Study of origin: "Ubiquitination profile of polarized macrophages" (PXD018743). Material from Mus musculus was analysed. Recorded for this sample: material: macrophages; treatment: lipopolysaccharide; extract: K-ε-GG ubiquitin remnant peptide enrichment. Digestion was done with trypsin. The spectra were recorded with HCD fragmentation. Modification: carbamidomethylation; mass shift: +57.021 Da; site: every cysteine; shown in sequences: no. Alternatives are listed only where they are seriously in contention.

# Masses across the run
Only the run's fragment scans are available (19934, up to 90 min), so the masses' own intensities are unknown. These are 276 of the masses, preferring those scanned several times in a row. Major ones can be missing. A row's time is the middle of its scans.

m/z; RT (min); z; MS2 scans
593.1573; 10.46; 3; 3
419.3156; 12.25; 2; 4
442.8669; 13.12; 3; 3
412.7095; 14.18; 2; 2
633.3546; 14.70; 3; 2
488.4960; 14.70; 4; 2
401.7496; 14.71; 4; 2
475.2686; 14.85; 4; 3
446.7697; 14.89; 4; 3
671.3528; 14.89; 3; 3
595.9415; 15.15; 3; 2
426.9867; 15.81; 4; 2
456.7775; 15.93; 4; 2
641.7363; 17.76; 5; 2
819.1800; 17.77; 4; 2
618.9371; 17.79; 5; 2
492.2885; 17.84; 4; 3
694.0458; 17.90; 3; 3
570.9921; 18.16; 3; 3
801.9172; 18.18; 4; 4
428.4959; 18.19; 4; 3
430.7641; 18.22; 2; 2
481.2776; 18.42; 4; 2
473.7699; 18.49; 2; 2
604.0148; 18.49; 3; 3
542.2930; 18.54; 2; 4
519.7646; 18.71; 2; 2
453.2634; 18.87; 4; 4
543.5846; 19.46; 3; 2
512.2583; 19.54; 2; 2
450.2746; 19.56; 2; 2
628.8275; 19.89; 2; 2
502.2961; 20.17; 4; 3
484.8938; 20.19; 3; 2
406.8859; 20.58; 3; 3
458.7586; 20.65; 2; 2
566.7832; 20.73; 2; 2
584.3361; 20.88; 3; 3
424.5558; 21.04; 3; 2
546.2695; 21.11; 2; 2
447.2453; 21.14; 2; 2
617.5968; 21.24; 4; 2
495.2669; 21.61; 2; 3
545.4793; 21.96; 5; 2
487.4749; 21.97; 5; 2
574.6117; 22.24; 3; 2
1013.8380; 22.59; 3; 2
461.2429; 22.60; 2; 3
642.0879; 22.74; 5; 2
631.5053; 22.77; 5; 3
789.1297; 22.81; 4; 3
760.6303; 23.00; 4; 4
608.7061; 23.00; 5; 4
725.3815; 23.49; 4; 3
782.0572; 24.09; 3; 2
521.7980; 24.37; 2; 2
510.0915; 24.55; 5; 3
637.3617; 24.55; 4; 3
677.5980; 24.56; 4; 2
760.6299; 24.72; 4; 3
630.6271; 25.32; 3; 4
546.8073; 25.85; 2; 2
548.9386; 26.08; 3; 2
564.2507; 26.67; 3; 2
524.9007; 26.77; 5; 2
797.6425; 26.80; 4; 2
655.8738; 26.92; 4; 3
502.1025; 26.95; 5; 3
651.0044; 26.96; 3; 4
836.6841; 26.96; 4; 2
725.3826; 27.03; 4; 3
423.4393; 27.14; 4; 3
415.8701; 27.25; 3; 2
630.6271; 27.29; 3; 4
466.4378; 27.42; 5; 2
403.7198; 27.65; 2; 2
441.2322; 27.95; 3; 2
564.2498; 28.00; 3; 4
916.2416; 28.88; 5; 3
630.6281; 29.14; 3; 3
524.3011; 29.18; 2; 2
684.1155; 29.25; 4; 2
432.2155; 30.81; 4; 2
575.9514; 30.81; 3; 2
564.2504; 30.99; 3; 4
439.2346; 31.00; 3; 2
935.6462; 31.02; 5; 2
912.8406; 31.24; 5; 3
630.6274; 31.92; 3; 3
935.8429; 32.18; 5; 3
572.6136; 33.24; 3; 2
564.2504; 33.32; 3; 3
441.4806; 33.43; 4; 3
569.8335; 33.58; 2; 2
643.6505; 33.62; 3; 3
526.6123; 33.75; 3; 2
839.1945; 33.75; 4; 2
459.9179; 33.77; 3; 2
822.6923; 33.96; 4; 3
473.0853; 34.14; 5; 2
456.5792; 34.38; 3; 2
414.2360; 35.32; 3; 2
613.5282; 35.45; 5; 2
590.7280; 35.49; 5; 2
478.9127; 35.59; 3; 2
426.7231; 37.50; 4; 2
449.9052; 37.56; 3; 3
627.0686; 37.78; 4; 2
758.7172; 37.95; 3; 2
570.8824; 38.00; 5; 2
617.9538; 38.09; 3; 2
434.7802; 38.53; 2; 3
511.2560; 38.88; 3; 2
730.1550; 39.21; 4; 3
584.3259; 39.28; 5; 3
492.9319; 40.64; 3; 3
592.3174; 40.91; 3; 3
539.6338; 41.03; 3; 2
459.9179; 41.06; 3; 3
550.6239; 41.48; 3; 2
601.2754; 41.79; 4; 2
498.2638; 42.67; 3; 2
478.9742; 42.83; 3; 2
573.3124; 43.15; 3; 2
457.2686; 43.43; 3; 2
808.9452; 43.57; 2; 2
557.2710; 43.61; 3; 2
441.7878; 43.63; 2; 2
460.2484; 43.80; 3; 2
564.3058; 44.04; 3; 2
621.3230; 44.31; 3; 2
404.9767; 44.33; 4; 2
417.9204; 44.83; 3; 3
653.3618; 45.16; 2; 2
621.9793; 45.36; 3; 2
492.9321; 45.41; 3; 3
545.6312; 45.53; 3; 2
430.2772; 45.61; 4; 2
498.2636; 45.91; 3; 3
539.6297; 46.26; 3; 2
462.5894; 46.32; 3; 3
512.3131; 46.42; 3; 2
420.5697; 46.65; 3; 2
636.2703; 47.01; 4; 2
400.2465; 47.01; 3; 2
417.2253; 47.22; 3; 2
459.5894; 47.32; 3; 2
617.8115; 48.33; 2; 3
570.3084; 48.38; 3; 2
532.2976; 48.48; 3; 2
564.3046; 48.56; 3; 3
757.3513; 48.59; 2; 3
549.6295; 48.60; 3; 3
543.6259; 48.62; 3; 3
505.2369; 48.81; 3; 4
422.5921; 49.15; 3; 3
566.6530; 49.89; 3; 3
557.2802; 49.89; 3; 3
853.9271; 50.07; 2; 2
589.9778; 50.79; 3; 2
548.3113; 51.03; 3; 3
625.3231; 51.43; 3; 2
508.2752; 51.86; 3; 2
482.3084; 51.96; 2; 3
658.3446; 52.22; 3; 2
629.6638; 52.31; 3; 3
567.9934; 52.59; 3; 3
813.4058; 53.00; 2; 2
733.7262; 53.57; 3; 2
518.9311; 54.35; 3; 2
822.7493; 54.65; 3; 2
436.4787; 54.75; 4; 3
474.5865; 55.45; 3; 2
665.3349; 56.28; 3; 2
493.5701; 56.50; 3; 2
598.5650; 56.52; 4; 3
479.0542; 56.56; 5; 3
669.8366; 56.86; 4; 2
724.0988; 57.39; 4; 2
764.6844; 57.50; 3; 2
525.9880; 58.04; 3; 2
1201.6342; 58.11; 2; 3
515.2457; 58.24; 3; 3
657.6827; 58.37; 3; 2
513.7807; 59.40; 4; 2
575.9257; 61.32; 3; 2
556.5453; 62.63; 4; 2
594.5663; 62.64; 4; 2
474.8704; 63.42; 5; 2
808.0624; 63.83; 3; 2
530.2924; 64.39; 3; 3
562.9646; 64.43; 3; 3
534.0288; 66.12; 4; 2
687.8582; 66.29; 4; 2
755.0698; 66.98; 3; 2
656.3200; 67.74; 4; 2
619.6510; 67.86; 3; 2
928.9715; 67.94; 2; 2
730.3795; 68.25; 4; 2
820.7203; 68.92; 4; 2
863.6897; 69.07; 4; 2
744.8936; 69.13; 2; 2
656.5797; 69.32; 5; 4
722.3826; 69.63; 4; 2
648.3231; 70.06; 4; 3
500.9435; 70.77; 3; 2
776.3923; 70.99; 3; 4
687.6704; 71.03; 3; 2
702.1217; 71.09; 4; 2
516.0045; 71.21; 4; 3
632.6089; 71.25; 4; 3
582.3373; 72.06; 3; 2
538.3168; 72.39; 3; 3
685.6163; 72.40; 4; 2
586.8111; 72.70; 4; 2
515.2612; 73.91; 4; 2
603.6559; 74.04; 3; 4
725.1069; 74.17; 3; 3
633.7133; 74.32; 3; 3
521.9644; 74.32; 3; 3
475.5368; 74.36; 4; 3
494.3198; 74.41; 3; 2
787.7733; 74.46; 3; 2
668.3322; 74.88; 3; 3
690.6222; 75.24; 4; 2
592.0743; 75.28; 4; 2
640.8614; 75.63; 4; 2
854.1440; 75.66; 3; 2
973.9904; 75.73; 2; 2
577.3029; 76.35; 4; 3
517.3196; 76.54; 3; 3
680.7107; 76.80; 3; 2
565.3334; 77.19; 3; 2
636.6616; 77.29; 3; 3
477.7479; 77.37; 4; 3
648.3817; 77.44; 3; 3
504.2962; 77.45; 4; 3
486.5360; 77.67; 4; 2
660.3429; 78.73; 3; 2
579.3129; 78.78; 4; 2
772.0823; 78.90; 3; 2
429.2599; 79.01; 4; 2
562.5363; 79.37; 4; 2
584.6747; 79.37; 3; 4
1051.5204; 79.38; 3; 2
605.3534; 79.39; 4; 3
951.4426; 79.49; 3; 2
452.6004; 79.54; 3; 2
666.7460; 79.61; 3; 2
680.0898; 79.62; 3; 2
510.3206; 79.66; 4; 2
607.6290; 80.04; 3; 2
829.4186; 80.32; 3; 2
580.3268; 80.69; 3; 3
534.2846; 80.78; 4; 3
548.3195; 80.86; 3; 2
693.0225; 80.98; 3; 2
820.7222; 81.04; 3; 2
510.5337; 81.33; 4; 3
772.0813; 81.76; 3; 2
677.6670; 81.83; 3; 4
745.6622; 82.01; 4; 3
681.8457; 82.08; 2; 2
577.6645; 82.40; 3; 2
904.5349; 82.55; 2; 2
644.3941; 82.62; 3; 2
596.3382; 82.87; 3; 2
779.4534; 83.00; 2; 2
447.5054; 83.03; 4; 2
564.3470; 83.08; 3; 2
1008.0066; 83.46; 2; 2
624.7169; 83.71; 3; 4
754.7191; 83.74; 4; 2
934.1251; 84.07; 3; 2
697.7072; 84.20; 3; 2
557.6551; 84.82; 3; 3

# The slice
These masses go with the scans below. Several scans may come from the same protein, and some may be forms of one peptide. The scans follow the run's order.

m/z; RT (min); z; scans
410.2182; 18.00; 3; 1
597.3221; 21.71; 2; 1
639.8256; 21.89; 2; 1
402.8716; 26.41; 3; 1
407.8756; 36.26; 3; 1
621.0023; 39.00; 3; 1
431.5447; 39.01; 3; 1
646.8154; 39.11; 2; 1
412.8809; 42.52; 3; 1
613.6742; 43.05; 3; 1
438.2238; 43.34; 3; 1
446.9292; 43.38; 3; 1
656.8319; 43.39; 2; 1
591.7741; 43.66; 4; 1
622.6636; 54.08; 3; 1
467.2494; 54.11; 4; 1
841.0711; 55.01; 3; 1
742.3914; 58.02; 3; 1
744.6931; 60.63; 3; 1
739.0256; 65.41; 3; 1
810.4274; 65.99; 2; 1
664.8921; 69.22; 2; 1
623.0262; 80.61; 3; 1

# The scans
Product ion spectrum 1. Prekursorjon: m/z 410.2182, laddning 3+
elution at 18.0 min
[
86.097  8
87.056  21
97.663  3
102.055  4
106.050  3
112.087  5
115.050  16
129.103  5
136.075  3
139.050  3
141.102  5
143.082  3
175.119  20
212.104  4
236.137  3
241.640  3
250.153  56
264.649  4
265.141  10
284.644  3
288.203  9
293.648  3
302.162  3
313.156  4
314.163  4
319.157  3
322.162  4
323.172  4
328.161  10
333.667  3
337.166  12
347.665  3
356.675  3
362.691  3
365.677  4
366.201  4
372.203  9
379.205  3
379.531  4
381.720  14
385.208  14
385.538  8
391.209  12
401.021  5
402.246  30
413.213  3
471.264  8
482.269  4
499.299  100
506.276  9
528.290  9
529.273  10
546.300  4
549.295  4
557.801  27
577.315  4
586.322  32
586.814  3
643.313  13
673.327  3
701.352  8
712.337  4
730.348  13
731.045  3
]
Assignments: y1+ 175.119; y2+ 288.203; y3+ 402.246; y4+ 499.299; y4++ 250.153; y6+ 701.352; b3+ 528.290; b3++ 264.649; b4+ 643.313; b4++ 322.162; b5+ 730.348; b5++ 365.677; y4-NH3+ 482.269; y4-NH3++ 241.640; b4-H2O++ 313.156; b5-H2O+ 712.337; b5-H2O++ 356.675; internal PN 212.104; immonium L/I 86.097; immonium N 87.056; immonium E 102.055; immonium R-NH3 112.087
Possible sequences:
* RK[GG]EDSPNLR	99%

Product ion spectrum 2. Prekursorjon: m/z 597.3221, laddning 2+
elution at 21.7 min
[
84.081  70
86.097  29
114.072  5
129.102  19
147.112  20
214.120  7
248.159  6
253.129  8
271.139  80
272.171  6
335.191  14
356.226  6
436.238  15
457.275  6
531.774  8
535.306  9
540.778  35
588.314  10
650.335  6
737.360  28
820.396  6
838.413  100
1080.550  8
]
Assignments: y1+ 147.112; y2+ 248.159; y3+ 335.191; y4+ 436.238; y5+ 535.306; y6+ 650.335; y7+ 737.360; y8+ 838.413; y9+ 1080.550; y9++ 540.778; b2+ 356.226; b3+ 457.275; y1-H2O+ 129.102; y8-H2O+ 820.396; y9-H2O++ 531.774; parent-H2O++ 588.314; immonium K-NH3 84.081; immonium L/I 86.097
Possible sequences:
* IK[GG]TSDVTSTK	99%

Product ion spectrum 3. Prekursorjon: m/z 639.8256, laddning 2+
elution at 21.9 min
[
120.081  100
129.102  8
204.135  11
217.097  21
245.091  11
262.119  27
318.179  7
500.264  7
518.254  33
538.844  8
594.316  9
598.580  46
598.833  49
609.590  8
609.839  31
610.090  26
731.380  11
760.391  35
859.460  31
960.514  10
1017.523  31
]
Assignments: y2+ 204.135; y3+ 318.179; y5+ 518.254; y6+ 760.391; y7+ 859.460; y8+ 960.514; y9+ 1017.523; b2+ 262.119; y1-H2O+ 129.102; y9-H2O++ 500.264; b2-NH3+ 245.091; immonium F 120.081
Possible sequences:
* FNGTVK[GG]AENGK	99%

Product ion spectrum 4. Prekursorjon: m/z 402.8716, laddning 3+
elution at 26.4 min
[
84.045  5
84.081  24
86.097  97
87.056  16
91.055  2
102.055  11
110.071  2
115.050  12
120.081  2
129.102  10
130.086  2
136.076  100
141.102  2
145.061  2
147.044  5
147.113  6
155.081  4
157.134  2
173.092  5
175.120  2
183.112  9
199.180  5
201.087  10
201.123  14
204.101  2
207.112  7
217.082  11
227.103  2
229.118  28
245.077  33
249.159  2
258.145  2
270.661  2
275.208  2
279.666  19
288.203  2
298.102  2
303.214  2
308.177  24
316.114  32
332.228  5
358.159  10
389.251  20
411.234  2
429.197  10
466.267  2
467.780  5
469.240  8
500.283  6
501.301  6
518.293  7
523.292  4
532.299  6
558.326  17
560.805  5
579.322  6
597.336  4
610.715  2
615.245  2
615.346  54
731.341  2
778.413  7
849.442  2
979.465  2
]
Assignments: y1+ 147.113; y2+ 389.251; y3+ 518.293; y4+ 615.346; y4++ 308.177; y5+ 778.413; y6+ 849.442; b2+ 229.118; b3+ 358.159; b4+ 429.197; y1-H2O+ 129.102; y1-NH3+ 130.086; y3-H2O+ 500.283; y4-H2O+ 597.336; a2+ 201.123; internal EA-CO 173.092; internal EA 201.087; internal DE-CO 217.082; internal PE 227.103; internal DE 245.077; internal DEA-H2O 298.102; internal DEA 316.114; internal PEK[GG] 469.240; immonium E-H2O 84.045; immonium K-NH3 84.081; immonium L/I 86.097; immonium E 102.055; immonium Y 136.076
Possible sequences:
* LDEAYPEK[GG]K	99%

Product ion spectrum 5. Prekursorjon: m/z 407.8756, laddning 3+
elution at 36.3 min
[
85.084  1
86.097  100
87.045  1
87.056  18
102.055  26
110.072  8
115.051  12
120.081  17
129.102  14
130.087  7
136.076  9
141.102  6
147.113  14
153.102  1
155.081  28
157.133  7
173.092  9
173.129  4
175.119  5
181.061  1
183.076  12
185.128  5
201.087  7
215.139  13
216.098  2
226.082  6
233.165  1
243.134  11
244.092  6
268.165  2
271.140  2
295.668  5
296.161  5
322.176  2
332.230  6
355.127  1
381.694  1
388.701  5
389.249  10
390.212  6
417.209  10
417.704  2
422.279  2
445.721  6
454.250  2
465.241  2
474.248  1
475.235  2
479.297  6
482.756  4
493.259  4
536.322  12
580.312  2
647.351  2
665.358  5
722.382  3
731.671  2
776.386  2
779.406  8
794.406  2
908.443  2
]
Assignments: y1+ 147.113; y2+ 389.249; y3+ 536.322; y4+ 665.358; y5+ 779.406; y5++ 390.212; y6+ 908.443; b2+ 201.087; y1-H2O+ 129.102; y1-NH3+ 130.087; y4-H2O+ 647.351; y5-NH3++ 381.694; y6-H2O++ 445.721; b2-H2O+ 183.076; b3-H2O+ 296.161; a1+ 102.055; a2+ 173.092; internal AL-CO 157.133; internal AL 185.128; internal LE-CO 215.139; internal EN-CO 216.098; internal EN-H2O 226.082; internal LE 243.134; internal EN 244.092; immonium L/I 86.097; immonium N 87.056; immonium F 120.081
Possible sequences:
* EALENEFK[GG]K	99%

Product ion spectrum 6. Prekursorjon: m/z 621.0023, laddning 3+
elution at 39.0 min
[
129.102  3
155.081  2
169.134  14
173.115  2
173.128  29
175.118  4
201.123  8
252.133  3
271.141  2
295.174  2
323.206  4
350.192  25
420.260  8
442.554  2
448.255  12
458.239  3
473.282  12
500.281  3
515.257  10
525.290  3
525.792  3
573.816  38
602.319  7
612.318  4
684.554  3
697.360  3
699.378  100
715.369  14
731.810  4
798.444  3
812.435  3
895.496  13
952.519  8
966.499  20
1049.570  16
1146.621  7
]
Assignments: y1+ 175.118; y4+ 473.282; y5+ 602.319; y6+ 699.378; y6++ 350.192; y7+ 798.444; y8+ 895.496; y8++ 448.255; y9+ 952.519; y10+ 1049.570; y10++ 525.290; y11+ 1146.621; y11++ 573.816; b2+ 201.123; b4+ 500.281; b7+ 715.369; b10+ 966.499; b7-H2O+ 697.360; a2+ 173.128; internal PG 155.081; internal PPG 252.133; y10++ 13C 525.792
Possible sequences:
* SLGK[GG]GSAPPGPVPEGQIR	99%

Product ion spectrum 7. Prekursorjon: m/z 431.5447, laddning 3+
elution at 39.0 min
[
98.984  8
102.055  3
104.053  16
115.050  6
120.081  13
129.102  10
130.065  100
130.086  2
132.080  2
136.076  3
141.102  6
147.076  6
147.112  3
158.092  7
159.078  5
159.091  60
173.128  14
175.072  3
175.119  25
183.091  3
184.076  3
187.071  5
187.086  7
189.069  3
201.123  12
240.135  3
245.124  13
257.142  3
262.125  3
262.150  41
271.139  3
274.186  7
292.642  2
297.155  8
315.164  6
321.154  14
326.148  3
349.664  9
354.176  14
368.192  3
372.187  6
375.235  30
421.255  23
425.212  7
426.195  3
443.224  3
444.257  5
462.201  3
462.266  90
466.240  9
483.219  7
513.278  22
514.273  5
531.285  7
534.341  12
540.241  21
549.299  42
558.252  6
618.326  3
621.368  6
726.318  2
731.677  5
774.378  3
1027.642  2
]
Assignments: y1+ 175.119; y2+ 262.150; y3+ 375.235; y4+ 462.266; y5+ 549.299; y6++ 368.192; b2+ 372.187; b3+ 443.224; b4+ 558.252; y1-NH3+ 158.092; y2-NH3+ 245.124; y4-H2O+ 444.257; y5-H2O+ 531.285; b2-H2O+ 354.176; b3-H2O+ 425.212; b3-NH3+ 426.195; b4-H2O+ 540.241; b5-H2O+ 726.318; a1+ 102.055; internal SS-CO 147.076; internal AD-CO 159.078; internal SL-CO 173.128; internal SS 175.072; internal AD 187.071; internal SL 201.123; immonium W 159.091
Possible sequences:
* EK[GG]ADWSSLSR	99%

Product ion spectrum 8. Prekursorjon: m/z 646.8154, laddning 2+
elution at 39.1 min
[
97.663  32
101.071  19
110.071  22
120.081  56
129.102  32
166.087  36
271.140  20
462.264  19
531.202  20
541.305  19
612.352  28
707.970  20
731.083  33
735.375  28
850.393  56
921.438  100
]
Assignments: y4+ 462.264; y6+ 735.375; y7+ 850.393; y8+ 921.438
Possible sequences:
* EK[GG]ADWSSLSR	90%

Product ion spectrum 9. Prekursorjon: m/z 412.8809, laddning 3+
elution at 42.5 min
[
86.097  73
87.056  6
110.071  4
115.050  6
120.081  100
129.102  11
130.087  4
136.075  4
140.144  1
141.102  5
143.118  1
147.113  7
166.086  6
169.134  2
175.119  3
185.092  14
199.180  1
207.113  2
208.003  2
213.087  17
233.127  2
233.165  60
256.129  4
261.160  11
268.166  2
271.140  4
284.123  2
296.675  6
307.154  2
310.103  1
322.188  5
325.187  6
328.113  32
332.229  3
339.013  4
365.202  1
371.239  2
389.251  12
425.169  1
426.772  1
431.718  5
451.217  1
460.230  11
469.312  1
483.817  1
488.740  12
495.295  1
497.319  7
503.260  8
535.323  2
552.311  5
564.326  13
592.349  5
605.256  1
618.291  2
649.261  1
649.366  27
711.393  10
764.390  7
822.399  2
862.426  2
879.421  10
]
Assignments: y1+ 147.113; y2+ 389.251; y3+ 552.311; y4+ 649.366; y4++ 325.187; y5+ 764.390; y6+ 879.421; y7++ 488.740; b2+ 261.160; y1-H2O+ 129.102; y1-NH3+ 130.087; y2-H2O+ 371.239; a2+ 233.165; internal PD-CO 185.092; internal PD 213.087; internal PDD 328.113; internal PDDP 425.169; internal PYK[GG] 503.260; internal DPYK[GG] 618.291; immonium L/I 86.097; immonium F 120.081; immonium Y 136.075
Possible sequences:
* LFPDDPYK[GG]K	99%

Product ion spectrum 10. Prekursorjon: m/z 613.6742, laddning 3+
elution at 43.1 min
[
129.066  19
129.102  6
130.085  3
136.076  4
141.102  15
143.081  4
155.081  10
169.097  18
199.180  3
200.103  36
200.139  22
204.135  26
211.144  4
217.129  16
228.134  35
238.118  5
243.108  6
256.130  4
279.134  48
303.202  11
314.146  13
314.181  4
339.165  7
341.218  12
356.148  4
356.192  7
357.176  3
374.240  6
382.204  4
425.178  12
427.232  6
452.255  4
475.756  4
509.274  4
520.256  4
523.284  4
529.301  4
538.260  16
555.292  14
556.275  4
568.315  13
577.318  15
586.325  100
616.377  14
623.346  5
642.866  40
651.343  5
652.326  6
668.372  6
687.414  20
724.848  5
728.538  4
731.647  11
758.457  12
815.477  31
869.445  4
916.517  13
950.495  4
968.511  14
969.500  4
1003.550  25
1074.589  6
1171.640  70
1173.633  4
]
Assignments: y2+ 204.135; y3+ 303.202; y4+ 374.240; y5+ 616.377; y6+ 687.414; y7+ 758.457; y8+ 815.477; y9+ 916.517; y10+ 1003.550; y11+ 1074.589; y12+ 1171.640; y12++ 586.325; y13++ 642.866; b2+ 129.066; b3+ 200.103; b6+ 555.292; b7+ 668.372; y1-H2O+ 129.102; y1-NH3+ 130.085; y12-H2O++ 577.318; b5-NH3+ 425.178; b6-NH3+ 538.260; b7-NH3+ 651.343; internal PA-CO 141.102; internal AA 143.081; internal PA 169.097; internal NI-CO 200.139; internal IP 211.144; internal NI 228.134; internal PAS-H2O 238.118; internal QN 243.108; internal PAS 256.130; internal AQN 314.146; internal AK[GG] 314.181; internal NII 341.218; internal QNI 356.192; internal PAST 357.176; internal AQNI 427.232
Possible sequences:
* GAAQNIIPASTGAAK[GG]AVGK	99%

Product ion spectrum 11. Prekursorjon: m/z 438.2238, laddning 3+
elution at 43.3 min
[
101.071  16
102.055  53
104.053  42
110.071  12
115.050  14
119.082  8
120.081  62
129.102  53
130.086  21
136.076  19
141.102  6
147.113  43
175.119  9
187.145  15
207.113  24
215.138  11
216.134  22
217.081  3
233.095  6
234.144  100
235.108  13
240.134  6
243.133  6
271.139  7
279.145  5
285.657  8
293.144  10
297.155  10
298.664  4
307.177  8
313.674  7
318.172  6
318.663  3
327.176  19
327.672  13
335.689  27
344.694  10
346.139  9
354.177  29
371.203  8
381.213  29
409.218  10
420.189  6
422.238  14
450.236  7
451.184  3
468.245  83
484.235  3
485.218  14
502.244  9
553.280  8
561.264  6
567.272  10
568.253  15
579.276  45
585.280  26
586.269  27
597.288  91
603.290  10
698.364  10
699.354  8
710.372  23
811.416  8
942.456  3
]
Assignments: y1+ 147.113; y2+ 234.144; y3+ 381.213; y4+ 468.245; y5+ 597.288; y6+ 710.372; y7+ 811.416; y8+ 942.456; b2+ 371.203; b3+ 502.244; b4+ 603.290; y1-H2O+ 129.102; y1-NH3+ 130.086; y2-H2O+ 216.134; y4-H2O+ 450.236; y5-H2O+ 579.276; b2-NH3+ 354.177; b3-H2O+ 484.235; b3-NH3+ 485.218; b4-H2O+ 585.280; b4-NH3+ 586.269; b4-H2O++ 293.144; b5-H2O+ 698.364; b5-NH3+ 699.354; a1+ 101.071; internal TL-CO 187.145; internal SF-CO 207.113; internal TL 215.138; internal ES 217.081; internal MT 233.095; internal SF 235.108; internal LE 243.133; internal ESFS 451.184; immonium E 102.055; immonium M 104.053; immonium F 120.081
Possible sequences:
* QK[GG]MTLESFSK	99%

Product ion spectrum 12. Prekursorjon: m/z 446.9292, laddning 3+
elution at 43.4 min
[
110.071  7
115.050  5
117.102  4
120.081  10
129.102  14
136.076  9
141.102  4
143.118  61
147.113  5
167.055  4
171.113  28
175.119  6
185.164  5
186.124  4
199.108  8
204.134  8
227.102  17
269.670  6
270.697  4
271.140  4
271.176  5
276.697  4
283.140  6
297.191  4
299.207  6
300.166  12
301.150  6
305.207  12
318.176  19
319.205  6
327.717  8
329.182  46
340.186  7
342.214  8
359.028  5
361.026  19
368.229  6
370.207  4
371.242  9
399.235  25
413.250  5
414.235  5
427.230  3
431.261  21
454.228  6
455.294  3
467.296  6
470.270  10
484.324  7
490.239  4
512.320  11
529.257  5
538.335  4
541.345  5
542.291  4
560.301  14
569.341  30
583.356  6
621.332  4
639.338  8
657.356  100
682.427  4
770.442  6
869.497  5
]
Assignments: y1+ 147.113; y2+ 204.134; y3+ 318.176; y4+ 431.261; y5+ 560.301; y6+ 657.356; y6++ 329.182; y7+ 770.442; b2+ 171.113; b4+ 470.270; b5+ 569.341; b6+ 682.427; y1-H2O+ 129.102; y2-H2O+ 186.124; y3-H2O+ 300.166; y3-NH3+ 301.150; y4-H2O+ 413.250; y4-NH3+ 414.235; y5-H2O+ 542.291; a2+ 143.118; a5+ 541.345; internal PE-CO 199.108; internal PE 227.102; internal IPE 340.186; internal K[GG]V 342.214; internal VGK[GG] 399.235; internal PELN 454.228; internal K[GG]VI 455.294; internal GK[GG]VI 512.320
Possible sequences:
* AVGK[GG]VIPELNGK	99%

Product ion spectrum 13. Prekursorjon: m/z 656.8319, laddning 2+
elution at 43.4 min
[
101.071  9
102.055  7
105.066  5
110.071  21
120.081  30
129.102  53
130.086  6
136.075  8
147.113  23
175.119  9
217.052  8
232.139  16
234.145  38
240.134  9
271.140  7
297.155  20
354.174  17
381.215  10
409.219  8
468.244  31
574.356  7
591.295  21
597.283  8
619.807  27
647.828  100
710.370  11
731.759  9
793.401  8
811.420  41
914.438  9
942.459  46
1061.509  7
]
The same neutral mass as scan 11, at another charge and at about the same time. Shared peaks include scan 11's y1+, y2+, y3+, y4+, y5+, y6+, y7+ and y8+.
Assignments: y1+ 147.113; y2+ 234.145; y3+ 381.215; y4+ 468.244; y5+ 597.283; y6+ 710.370; y7+ 811.420; y8+ 942.459; y1-H2O+ 129.102; y1-NH3+ 130.086; y7-H2O+ 793.401; b2-NH3+ 354.174; b7-H2O+ 914.438; b8-H2O+ 1061.509; a1+ 101.071; parent-H2O++ 647.828; immonium E 102.055; immonium F 120.081
Possible sequences:
* QK[GG]MTLESFSK	99%

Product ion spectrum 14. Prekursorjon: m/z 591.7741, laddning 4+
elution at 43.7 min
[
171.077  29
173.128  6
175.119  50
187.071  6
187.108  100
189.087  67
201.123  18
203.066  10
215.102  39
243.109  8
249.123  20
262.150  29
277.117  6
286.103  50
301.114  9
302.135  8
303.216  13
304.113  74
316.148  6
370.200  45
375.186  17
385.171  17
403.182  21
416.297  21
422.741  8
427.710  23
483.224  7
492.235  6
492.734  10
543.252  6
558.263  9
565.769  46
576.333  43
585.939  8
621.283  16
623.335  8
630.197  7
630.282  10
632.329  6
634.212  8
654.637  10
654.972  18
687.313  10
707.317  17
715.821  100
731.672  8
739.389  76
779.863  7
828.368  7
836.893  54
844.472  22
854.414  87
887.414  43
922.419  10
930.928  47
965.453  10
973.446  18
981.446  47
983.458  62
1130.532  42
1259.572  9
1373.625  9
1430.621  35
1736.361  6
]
Assignments: y1+ 175.119; y2+ 303.216; y3+ 416.297; y4+ 576.333; y5+ 739.389; y5++ 370.200; y6+ 854.414; y6++ 427.710; y7+ 983.458; y7++ 492.235; y8+ 1130.532; y8++ 565.769; y9+ 1259.572; y9++ 630.282; y10+ 1373.625; y10++ 687.313; y11+ 1430.621; y11++ 715.821; y12++ 836.893; y12+++ 558.263; y13++ 887.414; y14++ 930.928; y15++ 981.446; y15+++ 654.637; b2+ 189.087; b3+ 304.113; b4+ 403.182; y7-H2O+ 965.453; y7-H2O++ 483.224; y9-H2O++ 621.283; y11-NH3++ 707.317; y12-NH3++ 828.368; y14-NH3++ 922.419; b2-H2O+ 171.077; b3-H2O+ 286.103; b4-H2O+ 385.171; b9-H2O+ 973.446; a4+ 375.186; internal VT-CO 173.128; internal DV-CO 187.108; internal VT 201.123; internal SD 203.066; internal DV 215.102; internal EF-CO 249.123; internal EF 277.117; internal GNE 301.114; internal SDV 302.135; internal DVT 316.148; internal K[GG]GNE 543.252; y15+++ 13C 654.972
Possible sequences:
* TSDVTSTK[GG]GNEFEDYCLKR	99%

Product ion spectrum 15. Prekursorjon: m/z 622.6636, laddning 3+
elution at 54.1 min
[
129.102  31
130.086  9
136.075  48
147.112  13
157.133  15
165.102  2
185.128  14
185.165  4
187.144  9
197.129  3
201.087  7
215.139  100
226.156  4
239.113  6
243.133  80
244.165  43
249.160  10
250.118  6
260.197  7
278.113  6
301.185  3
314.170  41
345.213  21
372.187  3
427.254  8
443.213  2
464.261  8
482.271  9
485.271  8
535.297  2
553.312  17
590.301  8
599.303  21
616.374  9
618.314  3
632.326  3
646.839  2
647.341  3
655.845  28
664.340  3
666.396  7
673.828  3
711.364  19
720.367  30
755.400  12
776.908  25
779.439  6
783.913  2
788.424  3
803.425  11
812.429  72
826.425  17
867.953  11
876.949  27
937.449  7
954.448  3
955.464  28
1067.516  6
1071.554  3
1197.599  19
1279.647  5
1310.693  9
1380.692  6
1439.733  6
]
Assignments: y1+ 147.112; y2+ 244.165; y3+ 345.213; y4+ 482.271; y5+ 553.312; y6+ 666.396; y7+ 826.425; y8+ 955.464; y9+ 1197.599; y9++ 599.303; y10+ 1310.693; y10++ 655.845; y11+ 1439.733; y11++ 720.367; y12++ 776.908; y13++ 812.429; y14++ 876.949; b2+ 243.133; b3+ 314.170; b4+ 427.254; y1-H2O+ 129.102; y1-NH3+ 130.086; y2-H2O+ 226.156; y4-H2O+ 464.261; y5-H2O+ 535.297; y8-H2O+ 937.449; y9-H2O++ 590.301; y10-H2O++ 646.839; y11-H2O++ 711.364; y13-H2O++ 803.425; a2+ 215.139; internal AL-CO 157.133; internal AL 185.128; internal EA 201.087; internal HT 239.113; internal K[GG]E 372.187; internal EALE 443.213; internal ELK[GG] 485.271; y10-H2O++ 13C 647.341
Possible sequences:
* LEALELK[GG]ECLAHTPK	99%

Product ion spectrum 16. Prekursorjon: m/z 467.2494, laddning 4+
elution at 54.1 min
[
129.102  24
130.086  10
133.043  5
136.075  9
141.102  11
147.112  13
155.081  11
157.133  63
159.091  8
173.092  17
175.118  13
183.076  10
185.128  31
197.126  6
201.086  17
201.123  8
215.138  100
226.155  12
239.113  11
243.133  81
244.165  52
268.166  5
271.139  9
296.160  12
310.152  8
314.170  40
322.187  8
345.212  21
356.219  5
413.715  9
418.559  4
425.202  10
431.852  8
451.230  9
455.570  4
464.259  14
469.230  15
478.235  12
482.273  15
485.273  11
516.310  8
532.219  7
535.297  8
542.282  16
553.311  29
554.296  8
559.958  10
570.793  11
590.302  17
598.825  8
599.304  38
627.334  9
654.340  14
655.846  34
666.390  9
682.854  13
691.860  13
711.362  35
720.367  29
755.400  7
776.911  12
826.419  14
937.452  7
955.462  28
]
Same neutral mass as scan 15, in a different charge state and at about the same time. Shared peaks include that scan's y5+, y6+, y7+, y8+, y9++, y10++, y11++ and y12++.
Assignments: y1+ 147.112; y2+ 244.165; y3+ 345.212; y4+ 482.273; y5+ 553.311; y6+ 666.390; y7+ 826.419; y7++ 413.715; y8+ 955.462; y8++ 478.235; y9++ 599.304; y10++ 655.846; y11++ 720.367; y12++ 776.911; b2+ 243.133; b3+ 314.170; y1-H2O+ 129.102; y1-NH3+ 130.086; y2-H2O+ 226.155; y4-H2O+ 464.259; y5-H2O+ 535.297; y8-H2O+ 937.452; y8-H2O++ 469.230; y9-H2O++ 590.302; y11-H2O++ 711.362; b3-H2O+ 296.160; a2+ 215.138; internal AL-CO 157.133; internal EA-CO 173.092; internal EA-H2O 183.076; internal AL 185.128; internal EA 201.086; internal HT 239.113; internal AHT 310.152; internal LAH 322.187; internal LEL 356.219; internal ELK[GG] 485.273; internal K[GG]EC 532.219; immonium C(cam) 133.043
Possible sequences:
* LEALELK[GG]ECLAHTPK	99%

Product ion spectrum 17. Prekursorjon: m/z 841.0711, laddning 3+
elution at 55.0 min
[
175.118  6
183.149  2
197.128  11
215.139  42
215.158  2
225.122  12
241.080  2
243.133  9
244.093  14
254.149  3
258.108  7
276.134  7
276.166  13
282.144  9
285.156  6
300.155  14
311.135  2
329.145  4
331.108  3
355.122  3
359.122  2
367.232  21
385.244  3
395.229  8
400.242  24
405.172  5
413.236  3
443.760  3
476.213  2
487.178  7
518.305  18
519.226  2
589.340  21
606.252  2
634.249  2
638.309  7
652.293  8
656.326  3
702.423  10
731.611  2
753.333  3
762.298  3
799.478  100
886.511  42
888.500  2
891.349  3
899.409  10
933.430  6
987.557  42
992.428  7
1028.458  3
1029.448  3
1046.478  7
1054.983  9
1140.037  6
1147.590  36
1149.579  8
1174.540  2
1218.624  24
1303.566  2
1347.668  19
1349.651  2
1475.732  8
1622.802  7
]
Assignments: y1+ 175.118; y2+ 276.166; y3+ 518.305; y4+ 589.340; y5+ 702.423; y6+ 799.478; y6++ 400.242; y7+ 886.511; y7++ 443.760; y8+ 987.557; y9+ 1147.590; y10+ 1218.624; y11+ 1347.668; y12+ 1475.732; y13+ 1622.802; y17++ 1054.983; y19++ 1140.037; b2+ 243.133; b3+ 300.155; b4+ 413.236; b6+ 656.326; b8+ 899.409; b9+ 1046.478; b10+ 1174.540; b11+ 1303.566; b2-H2O+ 225.122; b3-H2O+ 282.144; b4-H2O+ 395.229; b6-H2O+ 638.309; b7-H2O+ 753.333; b9-H2O+ 1028.458; b9-NH3+ 1029.448; a2+ 215.139; a4+ 385.244; internal NE 244.093; internal QE 258.108; internal QF 276.134; internal GIN 285.156; internal QEA-H2O 311.135; internal QEA 329.145; internal NED 359.122; internal FQEA 476.213; internal NEDQ 487.178
Possible sequences:
* EIGINEDQFQEACTSPLAK[GG]TR	99%

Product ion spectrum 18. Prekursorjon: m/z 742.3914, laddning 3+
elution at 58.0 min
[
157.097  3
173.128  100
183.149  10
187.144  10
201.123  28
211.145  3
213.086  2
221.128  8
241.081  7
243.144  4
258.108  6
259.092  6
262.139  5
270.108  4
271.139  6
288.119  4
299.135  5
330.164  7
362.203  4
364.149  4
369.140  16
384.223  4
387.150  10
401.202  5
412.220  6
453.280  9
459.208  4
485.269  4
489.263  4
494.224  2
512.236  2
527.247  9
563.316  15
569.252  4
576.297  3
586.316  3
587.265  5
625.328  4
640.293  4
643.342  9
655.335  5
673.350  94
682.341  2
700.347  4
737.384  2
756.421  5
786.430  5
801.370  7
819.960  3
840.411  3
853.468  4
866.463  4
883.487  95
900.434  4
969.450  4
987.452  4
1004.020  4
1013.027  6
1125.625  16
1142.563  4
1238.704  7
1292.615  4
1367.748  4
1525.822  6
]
Assignments: y2+ 262.139; y4+ 489.263; y5+ 576.297; y6+ 673.350; y7+ 786.430; y8+ 883.487; y9+ 1125.625; y9++ 563.316; y10+ 1238.704; y11+ 1367.748; y13+ 1525.822; y14++ 819.960; y17++ 1013.027; b2+ 201.123; b3+ 330.164; b4+ 459.208; b5+ 587.265; b6+ 700.347; b9+ 987.452; y6-H2O+ 655.335; y8-NH3+ 866.463; y17-H2O++ 1004.020; b5-H2O+ 569.252; b6-H2O+ 682.341; b8-H2O+ 840.411; b9-H2O+ 969.450; a2+ 173.128; internal PI-CO 183.149; internal PI 211.145; internal EE-H2O 241.081; internal EQ 258.108; internal EE 259.092; internal GTE-H2O 270.108; internal GTE 288.119; internal PSN 299.135; internal EEQ-H2O 369.140; internal EEQ 387.150; internal LGTE 401.202; internal IPSN 412.220; internal IK[GG]P 453.280; internal EIK[GG] 485.269; internal PSNID 527.247; internal TEIK[GG] 586.316
Possible sequences:
* SIEEQLGTEIK[GG]PIPSNIDK	99%

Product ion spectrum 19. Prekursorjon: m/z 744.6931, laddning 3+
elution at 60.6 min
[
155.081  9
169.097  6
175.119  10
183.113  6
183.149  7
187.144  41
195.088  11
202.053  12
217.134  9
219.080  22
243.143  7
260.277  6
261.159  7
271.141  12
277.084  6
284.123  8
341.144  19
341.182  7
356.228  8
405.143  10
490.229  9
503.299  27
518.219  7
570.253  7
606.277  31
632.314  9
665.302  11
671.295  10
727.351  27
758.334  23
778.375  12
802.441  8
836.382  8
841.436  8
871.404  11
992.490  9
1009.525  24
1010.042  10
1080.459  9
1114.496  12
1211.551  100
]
Assignments: y5+ 570.253; y6+ 671.295; y7+ 758.334; y8+ 871.404; y11+ 1114.496; y12+ 1211.551; y12++ 606.277; y13++ 727.351; b2+ 219.080; b4+ 405.143; b5+ 518.219; b6+ 665.302; b7+ 778.375; b2-CH4SO+ 155.081; b3-CH4SO+ 284.123; b4-CH4SO+ 341.144; a5+ 490.229; internal GH 195.088; internal IF 261.159; internal M[Oxidation]E 277.084; internal IK[GG] 356.228; internal FIK[GG] 503.299
Possible sequences:
* AM[Oxidation]EGIFIK[GG]PGADLSTGHDEL picked at isotope +1	99%

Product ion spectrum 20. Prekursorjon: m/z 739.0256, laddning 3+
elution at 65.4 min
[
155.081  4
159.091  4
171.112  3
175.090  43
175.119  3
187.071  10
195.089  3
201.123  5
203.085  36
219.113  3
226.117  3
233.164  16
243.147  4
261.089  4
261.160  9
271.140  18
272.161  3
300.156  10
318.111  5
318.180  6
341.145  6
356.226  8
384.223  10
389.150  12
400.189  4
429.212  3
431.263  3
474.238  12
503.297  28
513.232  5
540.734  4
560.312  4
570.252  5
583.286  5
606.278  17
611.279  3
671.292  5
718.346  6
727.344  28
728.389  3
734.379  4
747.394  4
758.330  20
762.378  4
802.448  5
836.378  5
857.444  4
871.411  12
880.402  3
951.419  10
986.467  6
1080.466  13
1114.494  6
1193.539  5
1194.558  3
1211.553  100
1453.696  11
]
Assignments: y4+ 513.232; y5+ 570.252; y6+ 671.292; y7+ 758.330; y8+ 871.411; y11+ 1114.494; y12+ 1211.553; y12++ 606.278; y13+ 1453.696; y13++ 727.344; b2+ 203.085; b4+ 389.150; b7+ 762.378; y12-H2O+ 1193.539; y13-H2O++ 718.346; a2+ 175.090; internal PG 155.081; internal GI 171.112; internal EG 187.071; internal GH 195.089; internal LS 201.123; internal PGA 226.117; internal IF-CO 233.164; internal ME 261.089; internal IF 261.160; internal EGI 300.156; internal MEG 318.111; internal GIF 318.180; internal PGAD 341.145; internal IK[GG] 356.226; internal GIFI 431.263; internal FIK[GG] 503.297
Possible sequences:
* AMEGIFIK[GG]PGADLSTGHDEL	99%

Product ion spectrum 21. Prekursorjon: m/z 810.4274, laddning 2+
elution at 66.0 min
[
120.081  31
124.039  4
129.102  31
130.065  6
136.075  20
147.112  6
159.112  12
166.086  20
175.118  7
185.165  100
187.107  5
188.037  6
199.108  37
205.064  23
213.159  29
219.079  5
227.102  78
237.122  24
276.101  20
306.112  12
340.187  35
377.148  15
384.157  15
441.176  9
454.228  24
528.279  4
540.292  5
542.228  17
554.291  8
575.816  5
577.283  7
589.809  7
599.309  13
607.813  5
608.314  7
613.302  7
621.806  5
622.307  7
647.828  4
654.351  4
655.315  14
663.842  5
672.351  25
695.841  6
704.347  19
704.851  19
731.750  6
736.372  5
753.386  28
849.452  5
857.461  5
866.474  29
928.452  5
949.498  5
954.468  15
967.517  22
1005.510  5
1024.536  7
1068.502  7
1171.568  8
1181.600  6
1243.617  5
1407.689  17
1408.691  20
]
Assignments: y1+ 166.086; y2+ 237.122; y3+ 384.157; y4+ 441.176; y5+ 542.228; y6+ 655.315; y8+ 954.468; y9+ 1068.502; y10+ 1181.600; y12+ 1407.689; y12++ 704.347; b2+ 213.159; y12-CH4SO++ 672.351; y12-NH3++ 695.841; a2+ 185.165; internal GM[Oxidation]A 276.101; internal TGM[Oxidation] 306.112; internal IPE 340.187; internal TGM[Oxidation]A 377.148; internal PELN 454.228; internal PELNGK[GG] 753.386; immonium F 120.081; y12++ 13C 704.851; y12+ 13C 1408.691
Possible sequences:
* VIPELNGK[GG]LTGM[Oxidation]AF	99%

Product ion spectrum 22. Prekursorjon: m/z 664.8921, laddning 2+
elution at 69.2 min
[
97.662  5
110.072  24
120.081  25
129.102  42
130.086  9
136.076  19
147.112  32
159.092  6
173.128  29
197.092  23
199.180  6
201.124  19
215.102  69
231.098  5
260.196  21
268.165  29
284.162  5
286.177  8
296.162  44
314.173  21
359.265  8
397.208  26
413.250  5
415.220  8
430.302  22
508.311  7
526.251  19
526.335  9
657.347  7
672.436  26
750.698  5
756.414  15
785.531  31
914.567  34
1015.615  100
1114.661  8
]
Assignments: y1+ 147.112; y2+ 260.196; y3+ 359.265; y4+ 430.302; y5+ 672.436; y6+ 785.531; y7+ 914.567; y8+ 1015.615; y8++ 508.311; b2+ 215.102; b3+ 314.173; b4+ 415.220; b6+ 657.347; y1-H2O+ 129.102; y1-NH3+ 130.086; b2-H2O+ 197.092; b3-H2O+ 296.162; b4-H2O+ 397.208; b5-H2O+ 526.251; a3+ 286.177; internal TV-CO 173.128; internal TV 201.124; internal TE 231.098; internal K[GG]AV 413.250; internal LK[GG]AV 526.335
Possible sequences:
* [Acetyl]-ATVTELK[GG]AVLK	99%

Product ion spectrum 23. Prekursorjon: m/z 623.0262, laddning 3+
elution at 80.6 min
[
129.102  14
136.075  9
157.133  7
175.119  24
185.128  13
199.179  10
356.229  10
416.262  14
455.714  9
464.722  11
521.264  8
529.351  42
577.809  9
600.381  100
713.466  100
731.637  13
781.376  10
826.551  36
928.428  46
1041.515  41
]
Assignments: y1+ 175.119; y3+ 416.262; y4+ 529.351; y5+ 600.381; y6+ 713.466; y7+ 826.551; b2+ 356.229; b8+ 928.428; b8++ 464.722; b9+ 1041.515; b9++ 521.264; b10++ 577.809; b7-H2O+ 781.376; b8-H2O++ 455.714; internal LA-CO 157.133; internal LA 185.128
Possible sequences:
* LK[GG]DPSGSELLLAILQR	99%

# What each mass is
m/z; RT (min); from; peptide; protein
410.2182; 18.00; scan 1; RK[GG]EDSPNLR; Gsto1
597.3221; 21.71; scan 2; IK[GG]TSDVTSTK; Ddx6
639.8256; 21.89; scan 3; FNGTVK[GG]AENGK; Gapdh
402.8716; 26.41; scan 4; LDEAYPEK[GG]K; Gsto1
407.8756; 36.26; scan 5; EALENEFK[GG]K; Gsto1
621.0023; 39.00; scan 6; SLGK[GG]GSAPPGPVPEGQIR; Gsto1
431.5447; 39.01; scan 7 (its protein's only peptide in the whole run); EK[GG]ADWSSLSR; Cox4i1 (rests on one peptide)
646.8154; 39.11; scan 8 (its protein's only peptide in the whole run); EK[GG]ADWSSLSR; Cox4i1 (rests on one peptide)
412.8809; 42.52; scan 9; LFPDDPYK[GG]K; Gsto1
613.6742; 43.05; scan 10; GAAQNIIPASTGAAK[GG]AVGK; Gapdh
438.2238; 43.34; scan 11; QK[GG]MTLESFSK; Gsto1
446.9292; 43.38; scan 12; AVGK[GG]VIPELNGK; Gapdh
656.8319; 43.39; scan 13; QK[GG]MTLESFSK; Gsto1
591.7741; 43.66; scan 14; TSDVTSTK[GG]GNEFEDYCLKR; Ddx6
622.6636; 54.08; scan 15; LEALELK[GG]ECLAHTPK; Gsto1
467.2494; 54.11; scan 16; LEALELK[GG]ECLAHTPK; Gsto1
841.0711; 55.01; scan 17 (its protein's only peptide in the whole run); EIGINEDQFQEACTSPLAK[GG]TR; Cfap36 (rests on one peptide)
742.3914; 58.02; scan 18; SIEEQLGTEIK[GG]PIPSNIDK; Ddx6
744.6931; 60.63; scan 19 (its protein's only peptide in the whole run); AM[Oxidation]EGIFIK[GG]PGADLSTGHDEL picked at isotope +1; Sdf2l1 (rests on one peptide)
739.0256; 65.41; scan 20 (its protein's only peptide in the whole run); AMEGIFIK[GG]PGADLSTGHDEL; Sdf2l1 (rests on one peptide)
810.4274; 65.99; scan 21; VIPELNGK[GG]LTGM[Oxidation]AF; Gapdh
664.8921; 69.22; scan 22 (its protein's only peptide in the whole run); [Acetyl]-ATVTELK[GG]AVLK; Cep20 (rests on one peptide)
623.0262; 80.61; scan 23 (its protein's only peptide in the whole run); LK[GG]DPSGSELLLAILQR; Eef2kmt (rests on one peptide)

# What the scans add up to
- Scans 1, 4, 5, 6, 9, 11, 13, 15 and 16: 7 peptides of Glutathione S-transferase omega-1 (Gsto1, O09131). These scans cover residues 8-25, 93-110, 113-122, 135-152 and 183-197 of its 240 residues.
- Scans 2, 14 and 18: 3 peptides of Probable ATP-dependent RNA helicase DDX6 (Ddx6, P54823). These scans cover residues 85-105 and 448-466 of its 483 residues.
- Scans 3, 10, 12 and 21: 4 peptides of Glyceraldehyde-3-phosphate dehydrogenase (Gapdh, P16858). These scans cover residues 54-64 and 199-231 of its 333 residues.